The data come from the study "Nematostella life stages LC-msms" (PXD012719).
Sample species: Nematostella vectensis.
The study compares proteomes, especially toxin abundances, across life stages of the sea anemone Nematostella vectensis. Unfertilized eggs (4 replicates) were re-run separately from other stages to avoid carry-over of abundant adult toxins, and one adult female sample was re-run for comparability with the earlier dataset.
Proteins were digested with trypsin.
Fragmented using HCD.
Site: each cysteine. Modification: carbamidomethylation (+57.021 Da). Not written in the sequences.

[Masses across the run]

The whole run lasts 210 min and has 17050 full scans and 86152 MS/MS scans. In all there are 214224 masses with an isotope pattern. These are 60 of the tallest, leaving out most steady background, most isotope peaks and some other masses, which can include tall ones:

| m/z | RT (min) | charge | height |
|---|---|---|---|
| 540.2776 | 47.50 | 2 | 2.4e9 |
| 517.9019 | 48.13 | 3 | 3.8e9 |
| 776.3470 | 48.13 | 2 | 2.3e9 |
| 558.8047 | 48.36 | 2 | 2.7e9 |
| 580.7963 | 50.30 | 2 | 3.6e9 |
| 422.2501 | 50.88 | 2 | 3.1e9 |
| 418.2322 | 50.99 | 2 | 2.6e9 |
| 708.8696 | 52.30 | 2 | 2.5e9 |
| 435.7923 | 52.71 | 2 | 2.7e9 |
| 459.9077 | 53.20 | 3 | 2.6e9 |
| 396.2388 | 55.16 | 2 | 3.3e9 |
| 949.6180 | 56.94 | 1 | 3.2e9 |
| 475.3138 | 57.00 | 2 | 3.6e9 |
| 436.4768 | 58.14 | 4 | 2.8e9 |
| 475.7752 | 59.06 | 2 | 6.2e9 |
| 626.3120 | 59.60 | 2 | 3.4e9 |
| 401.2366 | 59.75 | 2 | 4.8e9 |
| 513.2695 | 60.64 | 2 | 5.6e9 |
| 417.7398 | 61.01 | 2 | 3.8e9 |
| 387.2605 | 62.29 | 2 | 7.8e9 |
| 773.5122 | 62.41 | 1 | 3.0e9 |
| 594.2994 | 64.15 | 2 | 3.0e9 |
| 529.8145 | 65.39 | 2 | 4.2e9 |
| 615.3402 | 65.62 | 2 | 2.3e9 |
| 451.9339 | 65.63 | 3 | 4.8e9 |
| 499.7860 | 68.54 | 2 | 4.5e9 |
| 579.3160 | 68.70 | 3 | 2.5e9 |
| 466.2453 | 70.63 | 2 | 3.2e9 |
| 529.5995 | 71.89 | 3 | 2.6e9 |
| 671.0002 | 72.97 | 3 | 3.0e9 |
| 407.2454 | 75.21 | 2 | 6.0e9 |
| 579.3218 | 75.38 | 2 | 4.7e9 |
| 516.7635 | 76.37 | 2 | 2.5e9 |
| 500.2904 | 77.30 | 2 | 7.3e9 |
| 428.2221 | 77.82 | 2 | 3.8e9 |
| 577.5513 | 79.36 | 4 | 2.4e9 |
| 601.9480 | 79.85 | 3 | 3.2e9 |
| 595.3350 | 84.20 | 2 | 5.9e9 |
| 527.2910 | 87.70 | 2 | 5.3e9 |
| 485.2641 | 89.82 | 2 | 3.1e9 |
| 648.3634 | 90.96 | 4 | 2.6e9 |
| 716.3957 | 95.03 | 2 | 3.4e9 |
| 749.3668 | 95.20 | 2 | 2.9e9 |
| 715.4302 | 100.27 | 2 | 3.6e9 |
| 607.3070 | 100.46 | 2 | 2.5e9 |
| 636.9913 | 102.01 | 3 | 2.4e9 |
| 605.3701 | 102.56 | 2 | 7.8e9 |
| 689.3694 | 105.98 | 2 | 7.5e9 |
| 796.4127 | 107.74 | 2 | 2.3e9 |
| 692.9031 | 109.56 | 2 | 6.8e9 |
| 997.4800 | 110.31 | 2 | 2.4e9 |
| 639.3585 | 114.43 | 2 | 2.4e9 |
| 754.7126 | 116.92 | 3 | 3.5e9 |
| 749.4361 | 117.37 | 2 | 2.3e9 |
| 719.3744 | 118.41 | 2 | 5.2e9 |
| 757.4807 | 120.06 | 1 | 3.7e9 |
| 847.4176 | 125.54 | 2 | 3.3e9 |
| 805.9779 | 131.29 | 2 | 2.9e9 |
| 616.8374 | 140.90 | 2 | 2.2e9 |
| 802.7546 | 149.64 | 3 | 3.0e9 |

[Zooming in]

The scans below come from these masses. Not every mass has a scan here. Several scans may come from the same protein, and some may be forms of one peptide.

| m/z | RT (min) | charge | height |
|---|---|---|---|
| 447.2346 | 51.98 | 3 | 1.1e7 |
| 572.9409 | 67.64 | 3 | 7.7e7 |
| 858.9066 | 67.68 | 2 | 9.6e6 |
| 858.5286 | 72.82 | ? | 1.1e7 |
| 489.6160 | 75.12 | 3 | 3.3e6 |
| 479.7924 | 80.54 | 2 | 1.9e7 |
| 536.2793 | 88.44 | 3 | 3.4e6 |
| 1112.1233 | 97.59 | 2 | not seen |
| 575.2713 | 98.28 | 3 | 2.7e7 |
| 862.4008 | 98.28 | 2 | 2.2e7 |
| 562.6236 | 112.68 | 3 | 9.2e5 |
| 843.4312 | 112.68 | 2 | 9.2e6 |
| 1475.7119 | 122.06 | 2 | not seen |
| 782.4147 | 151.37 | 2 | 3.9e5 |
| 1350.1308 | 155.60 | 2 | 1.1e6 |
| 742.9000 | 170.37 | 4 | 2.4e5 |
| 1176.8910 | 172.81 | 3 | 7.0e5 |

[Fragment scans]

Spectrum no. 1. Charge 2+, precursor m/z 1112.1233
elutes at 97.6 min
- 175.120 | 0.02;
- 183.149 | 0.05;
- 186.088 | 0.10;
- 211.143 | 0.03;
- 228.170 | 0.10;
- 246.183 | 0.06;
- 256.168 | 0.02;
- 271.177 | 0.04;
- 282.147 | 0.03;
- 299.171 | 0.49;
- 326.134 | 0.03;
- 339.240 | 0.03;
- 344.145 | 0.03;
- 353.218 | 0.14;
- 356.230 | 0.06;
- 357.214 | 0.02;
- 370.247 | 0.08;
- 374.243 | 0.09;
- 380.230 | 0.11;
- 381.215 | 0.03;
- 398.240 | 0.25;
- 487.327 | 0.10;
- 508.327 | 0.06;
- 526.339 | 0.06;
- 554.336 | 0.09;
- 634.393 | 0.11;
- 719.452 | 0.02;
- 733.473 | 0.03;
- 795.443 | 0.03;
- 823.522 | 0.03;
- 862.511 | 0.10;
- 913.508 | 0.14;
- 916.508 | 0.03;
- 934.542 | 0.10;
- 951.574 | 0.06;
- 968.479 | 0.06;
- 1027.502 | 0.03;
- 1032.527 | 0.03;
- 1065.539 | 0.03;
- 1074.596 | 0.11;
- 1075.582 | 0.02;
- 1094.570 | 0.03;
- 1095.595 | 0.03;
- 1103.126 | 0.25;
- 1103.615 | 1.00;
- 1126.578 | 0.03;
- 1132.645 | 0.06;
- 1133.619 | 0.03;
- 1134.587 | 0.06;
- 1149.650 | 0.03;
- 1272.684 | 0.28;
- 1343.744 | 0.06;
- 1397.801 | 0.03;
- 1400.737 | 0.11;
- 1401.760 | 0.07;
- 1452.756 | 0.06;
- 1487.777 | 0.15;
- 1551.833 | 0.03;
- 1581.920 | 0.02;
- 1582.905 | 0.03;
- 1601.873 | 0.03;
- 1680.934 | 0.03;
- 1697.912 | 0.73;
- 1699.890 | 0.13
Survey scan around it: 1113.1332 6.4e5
Identified fragments:
* 246.183 = y(2)
* 374.243 = y(3)
* 487.327 = y(4)
* 634.393 = y(5)
* 733.473 = y(6)
* 862.511 = y(7)
* 1074.596 = y(9)
* 1272.684 = y(11)
* 1343.744 = y(12)
* 1400.737 = y(13)
* 1487.777 = y(14)
* 1697.912 = y(16)
* 913.508 = y(17)++
* 186.088 = b(2)
* 299.171 = b(3)
* 398.240 = b(4)
* 526.339 = b(5)
* 823.522 = b(8)
* 951.574 = b(10)
* 1149.650 = b(12)
* 795.443 = b(16)++
* 228.170 = y(2)-H2O
* 356.230 = y(3)-H2O
* 357.214 = y(3)-NH3
* 282.147 = b(3)-NH3
* 380.230 = b(4)-H2O
* 381.215 = b(4)-NH3
* 508.327 = b(5)-H2O
* 719.452 = b(7)-NH3
* 934.542 = b(10)-NH3
* 1132.645 = b(12)-NH3
* 916.508 = b(18)-H2O++
* 271.177 = a(3)
* 370.247 = a(4)
* 1103.126 = parent-H2O++
* 1103.615 = parent-NH3++
* 183.149 = internal PI-CO
* 211.143 = internal PI
* 326.134 = internal DEV-H2O
* 339.240 = internal KPI
* 344.145 = internal DEV
Peptide: QGLVKPISGAPTPDEVFLQVK, probability 99%
From: UMP-CMP kinase (NEMVEDRAFT_v1g233285, A7SJH0)

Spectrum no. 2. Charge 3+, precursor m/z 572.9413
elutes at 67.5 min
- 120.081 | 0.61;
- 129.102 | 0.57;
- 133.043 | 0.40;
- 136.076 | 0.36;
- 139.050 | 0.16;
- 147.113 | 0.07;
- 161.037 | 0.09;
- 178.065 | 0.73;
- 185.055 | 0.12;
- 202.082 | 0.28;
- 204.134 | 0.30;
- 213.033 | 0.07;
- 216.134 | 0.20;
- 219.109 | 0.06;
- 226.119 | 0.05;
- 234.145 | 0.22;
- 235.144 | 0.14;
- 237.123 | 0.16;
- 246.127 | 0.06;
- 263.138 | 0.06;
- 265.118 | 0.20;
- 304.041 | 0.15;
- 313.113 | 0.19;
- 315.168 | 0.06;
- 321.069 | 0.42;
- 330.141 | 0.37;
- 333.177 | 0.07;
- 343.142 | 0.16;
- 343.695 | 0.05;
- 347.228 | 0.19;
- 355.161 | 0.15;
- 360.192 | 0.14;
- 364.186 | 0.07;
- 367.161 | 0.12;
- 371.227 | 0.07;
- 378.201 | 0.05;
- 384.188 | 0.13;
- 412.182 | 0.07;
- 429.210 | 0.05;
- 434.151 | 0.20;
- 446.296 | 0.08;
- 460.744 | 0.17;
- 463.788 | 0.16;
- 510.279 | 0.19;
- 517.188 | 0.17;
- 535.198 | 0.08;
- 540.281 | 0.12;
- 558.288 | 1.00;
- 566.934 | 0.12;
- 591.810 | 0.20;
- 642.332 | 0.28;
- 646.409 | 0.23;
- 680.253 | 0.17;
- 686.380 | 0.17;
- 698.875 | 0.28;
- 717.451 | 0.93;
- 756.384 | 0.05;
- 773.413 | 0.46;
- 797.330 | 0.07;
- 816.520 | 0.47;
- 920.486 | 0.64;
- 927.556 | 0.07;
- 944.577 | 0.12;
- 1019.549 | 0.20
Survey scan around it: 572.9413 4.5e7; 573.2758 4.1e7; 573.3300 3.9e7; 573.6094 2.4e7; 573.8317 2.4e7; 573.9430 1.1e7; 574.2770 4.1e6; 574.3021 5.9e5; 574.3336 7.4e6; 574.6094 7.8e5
Identified fragments:
* 147.113 = y(1)
* 204.134 = y(2)
* 333.177 = y(3)
* 558.288 = y(5)
* 686.380 = y(6)
* 343.695 = y(6)++
* 773.413 = y(7)
* 920.486 = y(8)
* 460.744 = y(8)++
* 1019.549 = y(9)
* 510.279 = y(9)++
* 591.810 = y(10)++
* 642.332 = y(11)++
* 698.875 = y(12)++
* 321.069 = b(2)
* 434.151 = b(3)
* 535.198 = b(4)
* 797.330 = b(6)
* 129.102 = y(1)-H2O
* 315.168 = y(3)-H2O
* 540.281 = y(5)-H2O
* 756.384 = y(7)-NH3
* 378.201 = y(7)-H2O++
* 517.188 = b(4)-H2O
* 680.253 = b(5)-H2O
* 133.043 = a(1)
* 566.934 = parent-H2O+++
* 216.134 = internal SK
* 226.119 = internal PQ
* 235.144 = internal YV-CO
* 237.123 = internal TY-CO
* 263.138 = internal YV
* 265.118 = internal TY
* 355.161 = internal PQE
* 364.186 = internal TYV
* 412.182 = internal PQEG
* 120.081 = immonium F
* 136.076 = immonium Y
Peptide: CCLTYVFSKPQEGK, probability 99%
From: Ubiquitin-ribosomal protein eS31 fusion protein (NEMVEDRAFT_v1g159364, A7RJ25)
Likely interfering peptide: SNQVASLVISK/2 at m/z 573.33, with b(2) 202.082, y(2) 234.145, b(3) 330.141, y(3) 347.228, b(4) 429.210, y(4) 446.296, y(6) 646.409, y(7) 717.451, y(8) 816.520, y(9) 944.577

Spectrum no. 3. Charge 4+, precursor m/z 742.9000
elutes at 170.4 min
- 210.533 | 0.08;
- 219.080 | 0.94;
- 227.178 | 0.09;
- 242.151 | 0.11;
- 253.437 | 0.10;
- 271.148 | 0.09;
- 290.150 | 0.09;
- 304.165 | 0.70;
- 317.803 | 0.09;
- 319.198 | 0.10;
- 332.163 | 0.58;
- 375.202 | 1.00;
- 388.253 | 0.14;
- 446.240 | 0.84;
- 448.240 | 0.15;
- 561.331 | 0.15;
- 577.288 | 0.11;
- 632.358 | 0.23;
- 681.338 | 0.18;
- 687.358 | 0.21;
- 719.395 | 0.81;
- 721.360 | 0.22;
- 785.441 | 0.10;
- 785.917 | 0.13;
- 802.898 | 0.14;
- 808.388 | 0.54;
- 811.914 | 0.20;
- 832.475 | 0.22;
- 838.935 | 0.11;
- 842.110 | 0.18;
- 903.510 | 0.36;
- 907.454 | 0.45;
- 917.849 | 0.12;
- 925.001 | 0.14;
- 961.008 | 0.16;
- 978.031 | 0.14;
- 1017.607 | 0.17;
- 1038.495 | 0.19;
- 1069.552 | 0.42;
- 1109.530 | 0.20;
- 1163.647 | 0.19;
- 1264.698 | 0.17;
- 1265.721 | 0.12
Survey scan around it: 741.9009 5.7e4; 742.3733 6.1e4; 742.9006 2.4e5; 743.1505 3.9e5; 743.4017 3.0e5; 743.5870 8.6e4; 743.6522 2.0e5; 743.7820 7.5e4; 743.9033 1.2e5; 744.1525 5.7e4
Identified fragments:
* 319.198 = y(3)
* 448.240 = y(4)
* 561.331 = y(5)
* 632.358 = y(6)
* 719.395 = y(7)
* 832.475 = y(8)
* 903.510 = y(9)
* 1163.647 = y(11)
* 1264.698 = y(12)
* 842.110 = y(23)+++
* 219.080 = b(2)
* 332.163 = b(3)
* 304.165 = a(3)
Peptide: SMLIAESVNHIMQHLTFLALSAIETAK, probability 90%
From: WASH complex subunit 4 (NEMVEDRAFT_v1g182990, A7RX82)

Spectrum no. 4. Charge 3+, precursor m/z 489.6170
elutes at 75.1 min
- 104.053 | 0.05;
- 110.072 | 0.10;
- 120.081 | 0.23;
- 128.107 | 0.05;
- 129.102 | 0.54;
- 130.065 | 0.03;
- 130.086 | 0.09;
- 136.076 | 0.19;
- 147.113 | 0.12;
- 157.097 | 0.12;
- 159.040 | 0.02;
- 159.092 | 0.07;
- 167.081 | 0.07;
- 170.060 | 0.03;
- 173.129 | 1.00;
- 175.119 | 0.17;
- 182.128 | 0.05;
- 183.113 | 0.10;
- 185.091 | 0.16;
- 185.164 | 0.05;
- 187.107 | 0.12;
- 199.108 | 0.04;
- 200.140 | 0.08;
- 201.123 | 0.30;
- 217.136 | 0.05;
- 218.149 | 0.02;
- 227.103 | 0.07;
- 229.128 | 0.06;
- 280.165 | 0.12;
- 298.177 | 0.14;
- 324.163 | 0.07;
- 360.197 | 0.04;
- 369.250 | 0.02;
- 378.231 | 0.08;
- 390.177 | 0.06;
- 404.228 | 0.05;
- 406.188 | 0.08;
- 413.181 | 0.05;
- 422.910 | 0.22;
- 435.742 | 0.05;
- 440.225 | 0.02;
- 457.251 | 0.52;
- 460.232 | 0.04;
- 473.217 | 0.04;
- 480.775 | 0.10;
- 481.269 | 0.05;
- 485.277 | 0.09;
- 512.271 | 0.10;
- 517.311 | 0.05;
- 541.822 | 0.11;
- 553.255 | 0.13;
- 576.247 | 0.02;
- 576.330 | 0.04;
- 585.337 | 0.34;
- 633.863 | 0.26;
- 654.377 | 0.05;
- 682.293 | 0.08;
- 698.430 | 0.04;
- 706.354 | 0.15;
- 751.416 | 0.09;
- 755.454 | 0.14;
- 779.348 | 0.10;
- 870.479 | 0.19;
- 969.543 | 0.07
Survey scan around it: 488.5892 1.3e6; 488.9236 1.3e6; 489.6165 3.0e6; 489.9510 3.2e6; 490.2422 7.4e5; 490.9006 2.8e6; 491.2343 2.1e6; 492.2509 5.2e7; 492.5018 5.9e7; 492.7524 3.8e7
Identified fragments:
* 175.119 = y(1)
* 360.197 = y(3)
* 457.251 = y(4)
* 229.128 = y(4)++
* 585.337 = y(5)
* 698.430 = y(6)
* 755.454 = y(7)
* 378.231 = y(7)++
* 870.479 = y(8)
* 435.742 = y(8)++
* 969.543 = y(9)
* 485.277 = y(9)++
* 541.822 = y(10)++
* 633.863 = y(12)++
* 422.910 = y(12)+++
* 201.123 = b(2)
* 298.177 = b(3)
* 440.225 = y(4)-NH3
* 576.330 = y(11)-H2O++
* 183.113 = b(2)-H2O
* 280.165 = b(3)-H2O
* 173.129 = a(2)
* 157.097 = internal PS-CO
* 167.081 = internal PS-H2O
* 185.091 = internal PS
* 512.271 = internal PSLVD
Peptide: SIPSLVDGLKPGQR, probability 99%
From: DNA topoisomerase (ATP-hydrolyzing) (NEMVEDRAFT_v1g144180, A7T3B9)

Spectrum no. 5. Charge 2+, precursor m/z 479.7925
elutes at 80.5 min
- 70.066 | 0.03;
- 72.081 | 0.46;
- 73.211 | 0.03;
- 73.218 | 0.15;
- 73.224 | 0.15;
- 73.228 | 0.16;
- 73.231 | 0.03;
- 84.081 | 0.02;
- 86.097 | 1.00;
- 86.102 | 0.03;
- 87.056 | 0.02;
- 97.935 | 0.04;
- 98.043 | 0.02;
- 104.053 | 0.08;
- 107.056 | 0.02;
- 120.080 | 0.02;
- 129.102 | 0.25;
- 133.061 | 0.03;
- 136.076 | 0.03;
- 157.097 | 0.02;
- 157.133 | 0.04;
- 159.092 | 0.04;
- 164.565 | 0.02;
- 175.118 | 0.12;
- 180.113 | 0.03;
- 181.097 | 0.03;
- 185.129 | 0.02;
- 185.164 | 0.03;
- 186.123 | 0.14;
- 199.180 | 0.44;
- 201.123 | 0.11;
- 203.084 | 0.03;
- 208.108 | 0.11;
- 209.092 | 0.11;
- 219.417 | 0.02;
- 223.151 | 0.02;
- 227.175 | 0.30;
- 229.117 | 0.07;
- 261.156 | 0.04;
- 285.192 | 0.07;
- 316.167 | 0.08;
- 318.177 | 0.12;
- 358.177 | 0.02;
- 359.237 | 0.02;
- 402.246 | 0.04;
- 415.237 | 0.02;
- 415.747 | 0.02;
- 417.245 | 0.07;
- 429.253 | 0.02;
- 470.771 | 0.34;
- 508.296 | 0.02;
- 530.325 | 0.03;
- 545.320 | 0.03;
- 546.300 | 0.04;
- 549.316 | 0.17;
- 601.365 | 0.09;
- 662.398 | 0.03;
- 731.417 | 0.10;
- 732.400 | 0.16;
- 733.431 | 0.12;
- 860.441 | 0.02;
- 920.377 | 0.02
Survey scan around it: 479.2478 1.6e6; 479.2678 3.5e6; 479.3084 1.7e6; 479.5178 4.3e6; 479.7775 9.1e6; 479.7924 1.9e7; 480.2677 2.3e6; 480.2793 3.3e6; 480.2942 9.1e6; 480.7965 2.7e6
Identified fragments:
* 133.061 = y(1)
* 261.156 = y(2)
* 318.177 = y(3)
* 417.245 = y(4)
* 530.325 = y(5)
* 601.365 = y(6)
* 732.400 = y(7)
* 227.175 = b(2)
* 429.253 = b(4)
* 199.180 = a(2)
* 129.102 = internal VG-CO
* 157.097 = internal VG
* 157.133 = internal AL-CO
* 185.129 = internal AL
* 186.123 = internal GK
* 203.084 = internal MA
* 285.192 = internal VGK
* 316.167 = internal LMA
* 415.237 = internal MALV
* 72.081 = immonium V
* 84.081 = immonium K-NH3
* 86.097 = immonium L/I
* 87.056 = immonium N
* 104.053 = immonium M
Peptide: LLMALVGKN, probability 99%
From: Annexin (NEMVEDRAFT_v1g195888, A7T6G0)

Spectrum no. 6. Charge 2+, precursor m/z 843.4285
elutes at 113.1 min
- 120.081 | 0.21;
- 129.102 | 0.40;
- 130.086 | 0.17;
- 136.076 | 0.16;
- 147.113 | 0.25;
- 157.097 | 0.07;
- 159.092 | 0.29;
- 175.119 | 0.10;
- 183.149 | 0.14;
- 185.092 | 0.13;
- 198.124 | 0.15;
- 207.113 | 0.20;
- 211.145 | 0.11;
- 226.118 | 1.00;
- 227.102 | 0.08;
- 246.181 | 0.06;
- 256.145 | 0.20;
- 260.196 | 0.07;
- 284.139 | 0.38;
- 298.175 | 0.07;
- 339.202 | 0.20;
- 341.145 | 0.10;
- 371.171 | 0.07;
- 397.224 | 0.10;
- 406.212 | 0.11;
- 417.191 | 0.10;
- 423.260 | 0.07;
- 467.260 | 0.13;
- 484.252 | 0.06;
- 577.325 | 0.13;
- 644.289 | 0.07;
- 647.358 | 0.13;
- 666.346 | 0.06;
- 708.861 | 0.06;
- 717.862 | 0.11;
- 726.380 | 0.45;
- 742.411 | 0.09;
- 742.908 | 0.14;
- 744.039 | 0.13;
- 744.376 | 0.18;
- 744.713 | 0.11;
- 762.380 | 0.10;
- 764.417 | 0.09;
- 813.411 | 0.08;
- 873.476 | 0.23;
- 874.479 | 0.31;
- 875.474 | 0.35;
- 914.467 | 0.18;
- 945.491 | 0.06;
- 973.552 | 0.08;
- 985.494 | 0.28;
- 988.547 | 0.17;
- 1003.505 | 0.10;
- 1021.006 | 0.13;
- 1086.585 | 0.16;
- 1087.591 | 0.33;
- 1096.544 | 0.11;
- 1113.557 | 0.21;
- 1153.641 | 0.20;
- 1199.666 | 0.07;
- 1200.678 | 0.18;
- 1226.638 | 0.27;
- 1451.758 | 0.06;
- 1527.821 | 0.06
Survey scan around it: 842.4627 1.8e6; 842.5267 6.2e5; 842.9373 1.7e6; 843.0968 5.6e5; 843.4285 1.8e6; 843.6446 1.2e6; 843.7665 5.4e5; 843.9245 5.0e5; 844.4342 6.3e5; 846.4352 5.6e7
Identified fragments:
* 147.113 = y(1)
* 260.196 = y(2)
* 423.260 = y(3)
* 666.346 = y(5)
* 813.411 = y(6)
* 914.467 = y(7)
* 985.494 = y(8)
* 1113.557 = y(9)
* 1226.638 = y(10)
* 1451.758 = y(12)
* 726.380 = y(12)++
* 129.102 = y(1)-H2O
* 130.086 = y(1)-NH3
* 484.252 = y(8)-H2O++
* 717.862 = y(12)-NH3++
* 207.113 = a(2)
* 339.202 = internal PQL
* 467.260 = internal PQLQ
* 120.081 = immonium F
* 136.076 = immonium Y
Peptide: SFPQLQATFNEYIK, probability 99%
From: Annexin (NEMVEDRAFT_v1g195888, A7T6G0)
Likely interfering peptide: ISPWINVGSLNEVVR/2 at m/z 841.96, with y(1) 175.119, b(3) 298.175, y(8) 873.476, y(10) 1086.585, y(11) 1199.666

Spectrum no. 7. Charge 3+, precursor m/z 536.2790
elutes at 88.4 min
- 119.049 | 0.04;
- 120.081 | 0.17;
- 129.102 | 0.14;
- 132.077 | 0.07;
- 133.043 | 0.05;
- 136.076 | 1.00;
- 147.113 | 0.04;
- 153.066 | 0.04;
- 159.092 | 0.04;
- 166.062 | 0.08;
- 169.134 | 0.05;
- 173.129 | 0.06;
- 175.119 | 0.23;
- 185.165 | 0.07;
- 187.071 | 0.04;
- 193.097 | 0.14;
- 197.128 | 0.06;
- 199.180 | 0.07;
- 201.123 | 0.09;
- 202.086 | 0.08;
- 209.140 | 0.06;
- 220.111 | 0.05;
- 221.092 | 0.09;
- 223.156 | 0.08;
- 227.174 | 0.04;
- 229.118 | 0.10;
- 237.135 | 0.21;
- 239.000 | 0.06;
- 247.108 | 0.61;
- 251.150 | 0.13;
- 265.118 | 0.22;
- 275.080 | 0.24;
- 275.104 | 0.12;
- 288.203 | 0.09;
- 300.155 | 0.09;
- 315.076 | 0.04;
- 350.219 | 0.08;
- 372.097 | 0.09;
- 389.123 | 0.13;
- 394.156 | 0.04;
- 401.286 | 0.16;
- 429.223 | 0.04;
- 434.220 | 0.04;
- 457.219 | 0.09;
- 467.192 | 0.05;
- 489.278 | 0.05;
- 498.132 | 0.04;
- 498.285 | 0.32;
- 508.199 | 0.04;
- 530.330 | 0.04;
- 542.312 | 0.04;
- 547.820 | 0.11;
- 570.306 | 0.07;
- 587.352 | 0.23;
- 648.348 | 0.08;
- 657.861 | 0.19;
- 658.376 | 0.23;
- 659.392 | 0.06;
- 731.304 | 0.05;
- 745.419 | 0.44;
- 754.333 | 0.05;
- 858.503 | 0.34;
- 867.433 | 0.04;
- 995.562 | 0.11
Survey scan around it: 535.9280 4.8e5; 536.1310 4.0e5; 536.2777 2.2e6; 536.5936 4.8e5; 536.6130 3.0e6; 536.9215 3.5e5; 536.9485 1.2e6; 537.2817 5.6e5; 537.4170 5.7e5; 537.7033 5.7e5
Identified fragments:
* 175.119 = y(1)
* 288.203 = y(2)
* 401.286 = y(3)
* 530.330 = y(4)
* 587.352 = y(5)
* 745.419 = y(7)
* 858.503 = y(8)
* 995.562 = y(9)
* 498.285 = y(9)++
* 547.820 = y(10)++
* 657.861 = y(12)++
* 489.278 = y(9)-H2O++
* 275.104 = b(2)-H2O
* 265.118 = a(2)
* 173.129 = internal LS-CO
* 187.071 = internal GE
* 193.097 = internal YG-CO
* 199.180 = internal LL-CO
* 201.123 = internal LS
* 209.140 = internal VH-CO
* 221.092 = internal YG
* 223.156 = internal HL-CO
* 227.174 = internal LL
* 237.135 = internal VH
* 251.150 = internal HL
* 300.155 = internal GEL
* 350.219 = internal VHL
* 457.219 = internal GYVH
* 136.076 = immonium Y
Peptide: EYGYVHLSAGELLR, probability 99%
From: UMP-CMP kinase (NEMVEDRAFT_v1g233285, A7SJH0)

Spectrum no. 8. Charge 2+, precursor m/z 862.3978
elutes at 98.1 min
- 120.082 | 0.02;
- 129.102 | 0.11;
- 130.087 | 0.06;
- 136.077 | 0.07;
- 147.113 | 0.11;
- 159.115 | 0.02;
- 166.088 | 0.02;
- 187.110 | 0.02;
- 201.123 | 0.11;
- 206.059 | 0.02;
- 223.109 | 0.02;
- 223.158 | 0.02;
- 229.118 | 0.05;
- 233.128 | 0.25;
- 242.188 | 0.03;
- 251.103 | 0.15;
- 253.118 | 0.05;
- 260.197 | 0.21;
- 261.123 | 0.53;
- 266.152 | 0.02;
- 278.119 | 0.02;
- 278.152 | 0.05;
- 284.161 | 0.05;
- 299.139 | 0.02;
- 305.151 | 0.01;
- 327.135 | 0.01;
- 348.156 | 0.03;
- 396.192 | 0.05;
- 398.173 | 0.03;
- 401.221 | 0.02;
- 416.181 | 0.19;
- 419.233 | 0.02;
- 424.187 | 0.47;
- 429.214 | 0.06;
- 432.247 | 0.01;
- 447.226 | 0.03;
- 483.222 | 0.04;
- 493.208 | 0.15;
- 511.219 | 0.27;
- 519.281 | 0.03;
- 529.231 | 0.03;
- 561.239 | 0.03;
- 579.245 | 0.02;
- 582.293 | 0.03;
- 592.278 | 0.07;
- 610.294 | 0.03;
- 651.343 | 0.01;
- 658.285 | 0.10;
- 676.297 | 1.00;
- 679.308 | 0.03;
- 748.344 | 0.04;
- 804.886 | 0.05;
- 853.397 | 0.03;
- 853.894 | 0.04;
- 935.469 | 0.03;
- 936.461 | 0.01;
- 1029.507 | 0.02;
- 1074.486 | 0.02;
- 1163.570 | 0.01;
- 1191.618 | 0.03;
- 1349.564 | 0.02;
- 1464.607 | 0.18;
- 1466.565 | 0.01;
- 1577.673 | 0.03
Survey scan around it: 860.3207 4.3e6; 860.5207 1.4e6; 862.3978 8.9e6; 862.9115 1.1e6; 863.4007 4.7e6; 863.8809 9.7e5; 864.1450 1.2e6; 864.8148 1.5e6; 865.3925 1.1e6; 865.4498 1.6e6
Identified fragments:
* 147.113 = y(1)
* 260.197 = y(2)
* 432.247 = y(4)
* 519.281 = y(5)
* 935.469 = y(8)
* 1163.570 = y(10)
* 582.293 = y(10)++
* 748.344 = y(13)++
* 804.886 = y(14)++
* 229.118 = b(2)
* 561.239 = b(5)
* 1074.486 = b(9)
* 1349.564 = b(12)
* 1464.607 = b(13)
* 1577.673 = b(14)
* 129.102 = y(1)-H2O
* 130.087 = y(1)-NH3
* 242.188 = y(2)-H2O
* 529.231 = b(9)-NH3++
* 201.123 = a(2)
* 853.397 = parent-H2O++
* 853.894 = parent-NH3++
Peptide: DIMNSIDREMSGDLK, probability 90%
From: Annexin (NEMVEDRAFT_v1g195888, A7T6G0)

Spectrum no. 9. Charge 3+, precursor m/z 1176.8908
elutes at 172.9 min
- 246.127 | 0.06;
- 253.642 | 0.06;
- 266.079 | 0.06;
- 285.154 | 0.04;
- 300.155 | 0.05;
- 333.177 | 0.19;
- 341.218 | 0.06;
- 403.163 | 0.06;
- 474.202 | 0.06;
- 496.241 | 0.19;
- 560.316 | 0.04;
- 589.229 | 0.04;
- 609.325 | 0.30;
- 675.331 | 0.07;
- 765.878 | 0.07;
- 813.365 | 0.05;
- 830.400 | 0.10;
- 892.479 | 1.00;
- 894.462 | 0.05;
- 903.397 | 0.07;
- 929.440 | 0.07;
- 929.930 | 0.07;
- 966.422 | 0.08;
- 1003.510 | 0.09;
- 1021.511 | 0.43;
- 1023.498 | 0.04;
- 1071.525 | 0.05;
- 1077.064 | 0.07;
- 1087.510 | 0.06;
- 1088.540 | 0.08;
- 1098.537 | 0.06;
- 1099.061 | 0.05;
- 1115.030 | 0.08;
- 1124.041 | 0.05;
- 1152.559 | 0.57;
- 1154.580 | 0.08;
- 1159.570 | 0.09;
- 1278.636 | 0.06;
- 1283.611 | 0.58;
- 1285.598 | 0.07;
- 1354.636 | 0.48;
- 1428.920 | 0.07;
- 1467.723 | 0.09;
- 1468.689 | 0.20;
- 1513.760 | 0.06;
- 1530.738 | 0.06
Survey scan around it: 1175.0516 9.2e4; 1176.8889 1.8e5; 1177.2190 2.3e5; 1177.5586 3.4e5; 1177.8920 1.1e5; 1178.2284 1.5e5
Identified fragments:
* 333.177 = y(3)
* 496.241 = y(4)
* 609.325 = y(5)
* 892.479 = y(8)
* 1021.511 = y(9)
* 1152.559 = y(10)
* 1283.611 = y(11)
* 1354.636 = y(12)
* 1467.723 = y(13)
* 474.202 = b(4)
* 589.229 = b(5)
* 830.400 = b(7)
* 1159.570 = b(10)
* 1530.738 = b(14)
* 765.878 = b(14)++
* 1003.510 = y(9)-H2O
* 1285.598 = b(12)-H2O
* 966.422 = b(17)-NH3++
* 1115.030 = b(20)-NH3++
* 285.154 = internal GNL
* 403.163 = internal ECL
* 675.331 = internal PSVLYD
Peptide: DLMNDLKSELSGNLEECLLAMMEPSVLYDAK, probability 90%
From: Annexin (NEMVEDRAFT_v1g195888, A7T6G0)

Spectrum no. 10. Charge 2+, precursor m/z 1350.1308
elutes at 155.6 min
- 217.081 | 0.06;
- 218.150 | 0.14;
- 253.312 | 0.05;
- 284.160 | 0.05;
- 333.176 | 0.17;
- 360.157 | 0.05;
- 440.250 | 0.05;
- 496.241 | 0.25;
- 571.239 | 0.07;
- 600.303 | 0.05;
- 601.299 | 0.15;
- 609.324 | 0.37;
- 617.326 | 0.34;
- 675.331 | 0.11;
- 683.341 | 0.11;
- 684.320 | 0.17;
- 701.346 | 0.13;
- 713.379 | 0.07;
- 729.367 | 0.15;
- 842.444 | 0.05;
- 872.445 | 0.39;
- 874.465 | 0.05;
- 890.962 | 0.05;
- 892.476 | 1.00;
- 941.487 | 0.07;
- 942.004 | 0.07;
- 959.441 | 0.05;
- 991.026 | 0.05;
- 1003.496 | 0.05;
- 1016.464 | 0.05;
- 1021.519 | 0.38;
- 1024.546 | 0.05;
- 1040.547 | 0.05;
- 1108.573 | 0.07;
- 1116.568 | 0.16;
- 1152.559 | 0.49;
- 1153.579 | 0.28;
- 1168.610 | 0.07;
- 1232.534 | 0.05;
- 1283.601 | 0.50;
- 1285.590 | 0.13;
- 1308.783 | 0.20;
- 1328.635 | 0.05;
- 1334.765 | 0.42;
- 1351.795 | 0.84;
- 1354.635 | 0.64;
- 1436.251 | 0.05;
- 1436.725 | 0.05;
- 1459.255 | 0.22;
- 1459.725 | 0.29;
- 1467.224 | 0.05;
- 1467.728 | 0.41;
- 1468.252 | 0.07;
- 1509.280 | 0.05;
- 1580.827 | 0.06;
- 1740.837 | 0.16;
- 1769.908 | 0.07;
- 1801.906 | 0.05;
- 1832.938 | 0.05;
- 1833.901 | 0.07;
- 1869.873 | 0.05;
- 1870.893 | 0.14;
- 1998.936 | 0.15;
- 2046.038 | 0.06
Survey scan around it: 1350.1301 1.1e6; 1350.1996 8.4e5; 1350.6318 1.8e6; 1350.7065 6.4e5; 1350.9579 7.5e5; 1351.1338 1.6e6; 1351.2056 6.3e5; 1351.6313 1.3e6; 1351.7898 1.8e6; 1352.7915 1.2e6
Compared with scan 9, the neutral mass is about 829.40 Da lighter. Recurring here: scan 9's y(4), y(5), y(8), y(9), y(10), y(11), y(12) and y(13). Shifted by that mass: that scan's b(14) to 701.346 (b(7) here).
Identified fragments:
* 218.150 = y(2)
* 333.176 = y(3)
* 496.241 = y(4)
* 609.324 = y(5)
* 892.476 = y(8)
* 1021.519 = y(9)
* 1152.559 = y(10)
* 1283.601 = y(11)
* 1354.635 = y(12)
* 1467.728 = y(13)
* 1740.837 = y(15)
* 1869.873 = y(16)
* 1998.936 = y(17)
* 217.081 = b(2)
* 701.346 = b(7)
* 1232.534 = b(11)
* 874.465 = y(8)-H2O
* 571.239 = b(6)-NH3
* 683.341 = b(7)-H2O
* 684.320 = b(7)-NH3
* 284.160 = internal PSV
* 675.331 = internal PSVLYD
Peptide: SELSGNLEECLLAMMEPSVLYDAK, probability 99%
From: Annexin (NEMVEDRAFT_v1g195888, A7T6G0)

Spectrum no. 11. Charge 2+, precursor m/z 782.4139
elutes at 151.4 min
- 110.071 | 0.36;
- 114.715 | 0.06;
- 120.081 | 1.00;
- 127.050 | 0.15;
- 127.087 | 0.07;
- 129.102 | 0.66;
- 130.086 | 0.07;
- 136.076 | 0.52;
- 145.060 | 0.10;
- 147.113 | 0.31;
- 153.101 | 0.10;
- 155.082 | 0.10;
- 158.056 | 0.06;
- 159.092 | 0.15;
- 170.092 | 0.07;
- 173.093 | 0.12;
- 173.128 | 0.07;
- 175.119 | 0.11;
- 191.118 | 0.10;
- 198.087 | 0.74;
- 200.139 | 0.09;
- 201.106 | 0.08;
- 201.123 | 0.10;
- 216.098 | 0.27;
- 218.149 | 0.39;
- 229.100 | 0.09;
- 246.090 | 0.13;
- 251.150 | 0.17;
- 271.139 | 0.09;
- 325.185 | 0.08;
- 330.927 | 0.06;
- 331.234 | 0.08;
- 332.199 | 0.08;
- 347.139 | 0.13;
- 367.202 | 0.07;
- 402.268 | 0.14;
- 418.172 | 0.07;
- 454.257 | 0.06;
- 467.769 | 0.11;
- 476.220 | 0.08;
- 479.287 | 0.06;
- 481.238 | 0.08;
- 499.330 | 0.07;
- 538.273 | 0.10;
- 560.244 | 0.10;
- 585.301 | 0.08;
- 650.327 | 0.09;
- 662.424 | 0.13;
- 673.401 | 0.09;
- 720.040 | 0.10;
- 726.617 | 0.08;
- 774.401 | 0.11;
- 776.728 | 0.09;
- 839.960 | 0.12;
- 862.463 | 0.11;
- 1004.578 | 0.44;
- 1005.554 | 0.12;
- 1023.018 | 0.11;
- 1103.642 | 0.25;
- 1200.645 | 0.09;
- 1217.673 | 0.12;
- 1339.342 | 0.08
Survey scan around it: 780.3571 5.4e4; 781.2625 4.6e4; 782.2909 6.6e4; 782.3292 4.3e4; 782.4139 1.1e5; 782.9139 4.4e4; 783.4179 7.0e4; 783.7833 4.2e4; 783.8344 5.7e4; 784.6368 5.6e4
Identified fragments:
* 147.113 = y(1)
* 218.149 = y(2)
* 331.234 = y(3)
* 402.268 = y(4)
* 662.424 = y(6)
* 1004.578 = y(9)
* 1103.642 = y(10)
* 1217.673 = y(11)
* 145.060 = b(1)
* 216.098 = b(2)
* 347.139 = b(3)
* 560.244 = b(5)
* 129.102 = y(1)-H2O
* 130.086 = y(1)-NH3
* 200.139 = y(2)-H2O
* 201.123 = y(2)-NH3
* 1200.645 = y(11)-NH3
* 198.087 = b(2)-H2O
* 246.090 = internal MN
* 332.199 = internal FLA
* 120.081 = immonium F
Peptide: [+43.0058]-TAMNVNDIFLAIAK, probability 90%
From: small monomeric GTPase (NEMVEDRAFT_v1g158216, A7RG79)

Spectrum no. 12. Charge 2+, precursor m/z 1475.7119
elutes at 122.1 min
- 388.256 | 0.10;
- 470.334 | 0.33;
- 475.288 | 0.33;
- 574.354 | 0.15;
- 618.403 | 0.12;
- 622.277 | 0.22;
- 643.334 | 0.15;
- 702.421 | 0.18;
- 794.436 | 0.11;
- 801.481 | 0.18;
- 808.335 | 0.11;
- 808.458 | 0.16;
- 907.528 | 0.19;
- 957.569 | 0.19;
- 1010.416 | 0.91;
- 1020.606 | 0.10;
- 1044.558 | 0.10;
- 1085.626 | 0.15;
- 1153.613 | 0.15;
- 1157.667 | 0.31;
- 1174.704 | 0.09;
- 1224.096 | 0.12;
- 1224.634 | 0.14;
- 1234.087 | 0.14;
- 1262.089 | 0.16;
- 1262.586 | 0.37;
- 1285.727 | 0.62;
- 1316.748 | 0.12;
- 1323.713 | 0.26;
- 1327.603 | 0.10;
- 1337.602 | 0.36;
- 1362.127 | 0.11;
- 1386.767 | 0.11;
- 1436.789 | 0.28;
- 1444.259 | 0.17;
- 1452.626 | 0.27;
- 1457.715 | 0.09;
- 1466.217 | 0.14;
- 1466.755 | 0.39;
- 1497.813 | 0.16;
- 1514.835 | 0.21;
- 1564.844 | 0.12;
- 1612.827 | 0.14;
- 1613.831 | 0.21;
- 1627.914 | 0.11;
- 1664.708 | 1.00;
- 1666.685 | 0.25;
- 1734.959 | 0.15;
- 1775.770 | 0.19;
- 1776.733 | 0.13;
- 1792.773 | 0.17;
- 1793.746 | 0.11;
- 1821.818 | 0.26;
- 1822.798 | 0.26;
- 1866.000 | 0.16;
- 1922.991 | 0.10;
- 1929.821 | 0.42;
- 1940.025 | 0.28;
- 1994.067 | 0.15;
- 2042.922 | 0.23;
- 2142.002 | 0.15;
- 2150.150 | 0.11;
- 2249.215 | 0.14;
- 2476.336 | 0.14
Identified fragments:
* 622.277 = y(4)
* 808.335 = y(6)
* 1010.416 = y(8)
* 1337.602 = y(11)
* 1452.626 = y(12)
* 1664.708 = y(14)
* 1792.773 = y(15)
* 1929.821 = y(16)
* 2042.922 = y(17)
* 2142.002 = y(18)
* 1262.089 = y(22)++
* 1362.127 = y(24)++
* 808.458 = b(8)
* 907.528 = b(9)
* 1020.606 = b(10)
* 1157.667 = b(11)
* 1285.727 = b(12)
* 1497.813 = b(14)
* 1612.827 = b(15)
* 1940.025 = b(18)
* 1775.770 = y(15)-NH3
* 1922.991 = b(18)-NH3
* 1466.217 = parent-H2O++
* 1262.586 = y(22)++ isotope
* 1613.831 = b(15) isotope
Peptide: IIAEGPNLVIHQPDDVLDAMGEWCTR isolated at M+1, probability 90%
From: Exonuclease domain-containing protein (NEMVEDRAFT_v1g209170, A7SA98)

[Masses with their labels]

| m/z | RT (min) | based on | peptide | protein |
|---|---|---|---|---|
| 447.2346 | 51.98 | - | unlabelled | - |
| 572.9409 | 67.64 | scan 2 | CCLTYVFSKPQEGK | Ubiquitin-ribosomal protein eS31 fusion protein (A7RJ25) |
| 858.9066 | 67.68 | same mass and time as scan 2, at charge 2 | CCLTYVFSKPQEGK | Ubiquitin-ribosomal protein eS31 fusion protein (A7RJ25) |
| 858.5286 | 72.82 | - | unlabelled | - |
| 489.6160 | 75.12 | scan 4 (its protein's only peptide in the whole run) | SIPSLVDGLKPGQR | DNA topoisomerase (ATP-hydrolyzing) (A7T3B9) (rests on one peptide) |
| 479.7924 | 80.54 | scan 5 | LLMALVGKN | Annexin (A7T6G0) |
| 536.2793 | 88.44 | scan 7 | EYGYVHLSAGELLR | UMP-CMP kinase (A7SJH0) |
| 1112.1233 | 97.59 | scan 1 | QGLVKPISGAPTPDEVFLQVK | UMP-CMP kinase (A7SJH0) |
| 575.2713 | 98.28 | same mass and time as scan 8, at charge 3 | DIMNSIDREMSGDLK | Annexin (A7T6G0) |
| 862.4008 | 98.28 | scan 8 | DIMNSIDREMSGDLK | Annexin (A7T6G0) |
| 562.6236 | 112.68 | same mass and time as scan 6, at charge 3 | SFPQLQATFNEYIK | Annexin (A7T6G0) |
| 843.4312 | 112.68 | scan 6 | SFPQLQATFNEYIK | Annexin (A7T6G0) |
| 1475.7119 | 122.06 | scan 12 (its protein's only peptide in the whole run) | IIAEGPNLVIHQPDDVLDAMGEWCTR isolated at M+1 | Exonuclease domain-containing protein (A7SA98) (rests on one peptide) |
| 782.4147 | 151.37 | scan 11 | [+43.0058]-TAMNVNDIFLAIAK | small monomeric GTPase (A7RG79) |
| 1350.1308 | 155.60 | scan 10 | SELSGNLEECLLAMMEPSVLYDAK | Annexin (A7T6G0) |
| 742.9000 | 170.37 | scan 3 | SMLIAESVNHIMQHLTFLALSAIETAK | WASH complex subunit 4 (A7RX82) |
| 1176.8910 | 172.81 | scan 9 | DLMNDLKSELSGNLEECLLAMMEPSVLYDAK | Annexin (A7T6G0) |

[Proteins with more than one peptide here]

- Scans 1 and 7: 2 peptides of UMP-CMP kinase (NEMVEDRAFT_v1g233285, A7SJH0). These scans cover residues 30-43 and 167-187 of its 195 residues.
- Scans 5, 6, 8, 9 and 10: 5 peptides of Annexin (NEMVEDRAFT_v1g195888, A7T6G0). These scans cover residues 37-67, 175-188, 193-207 and 284-292 of its 292 residues.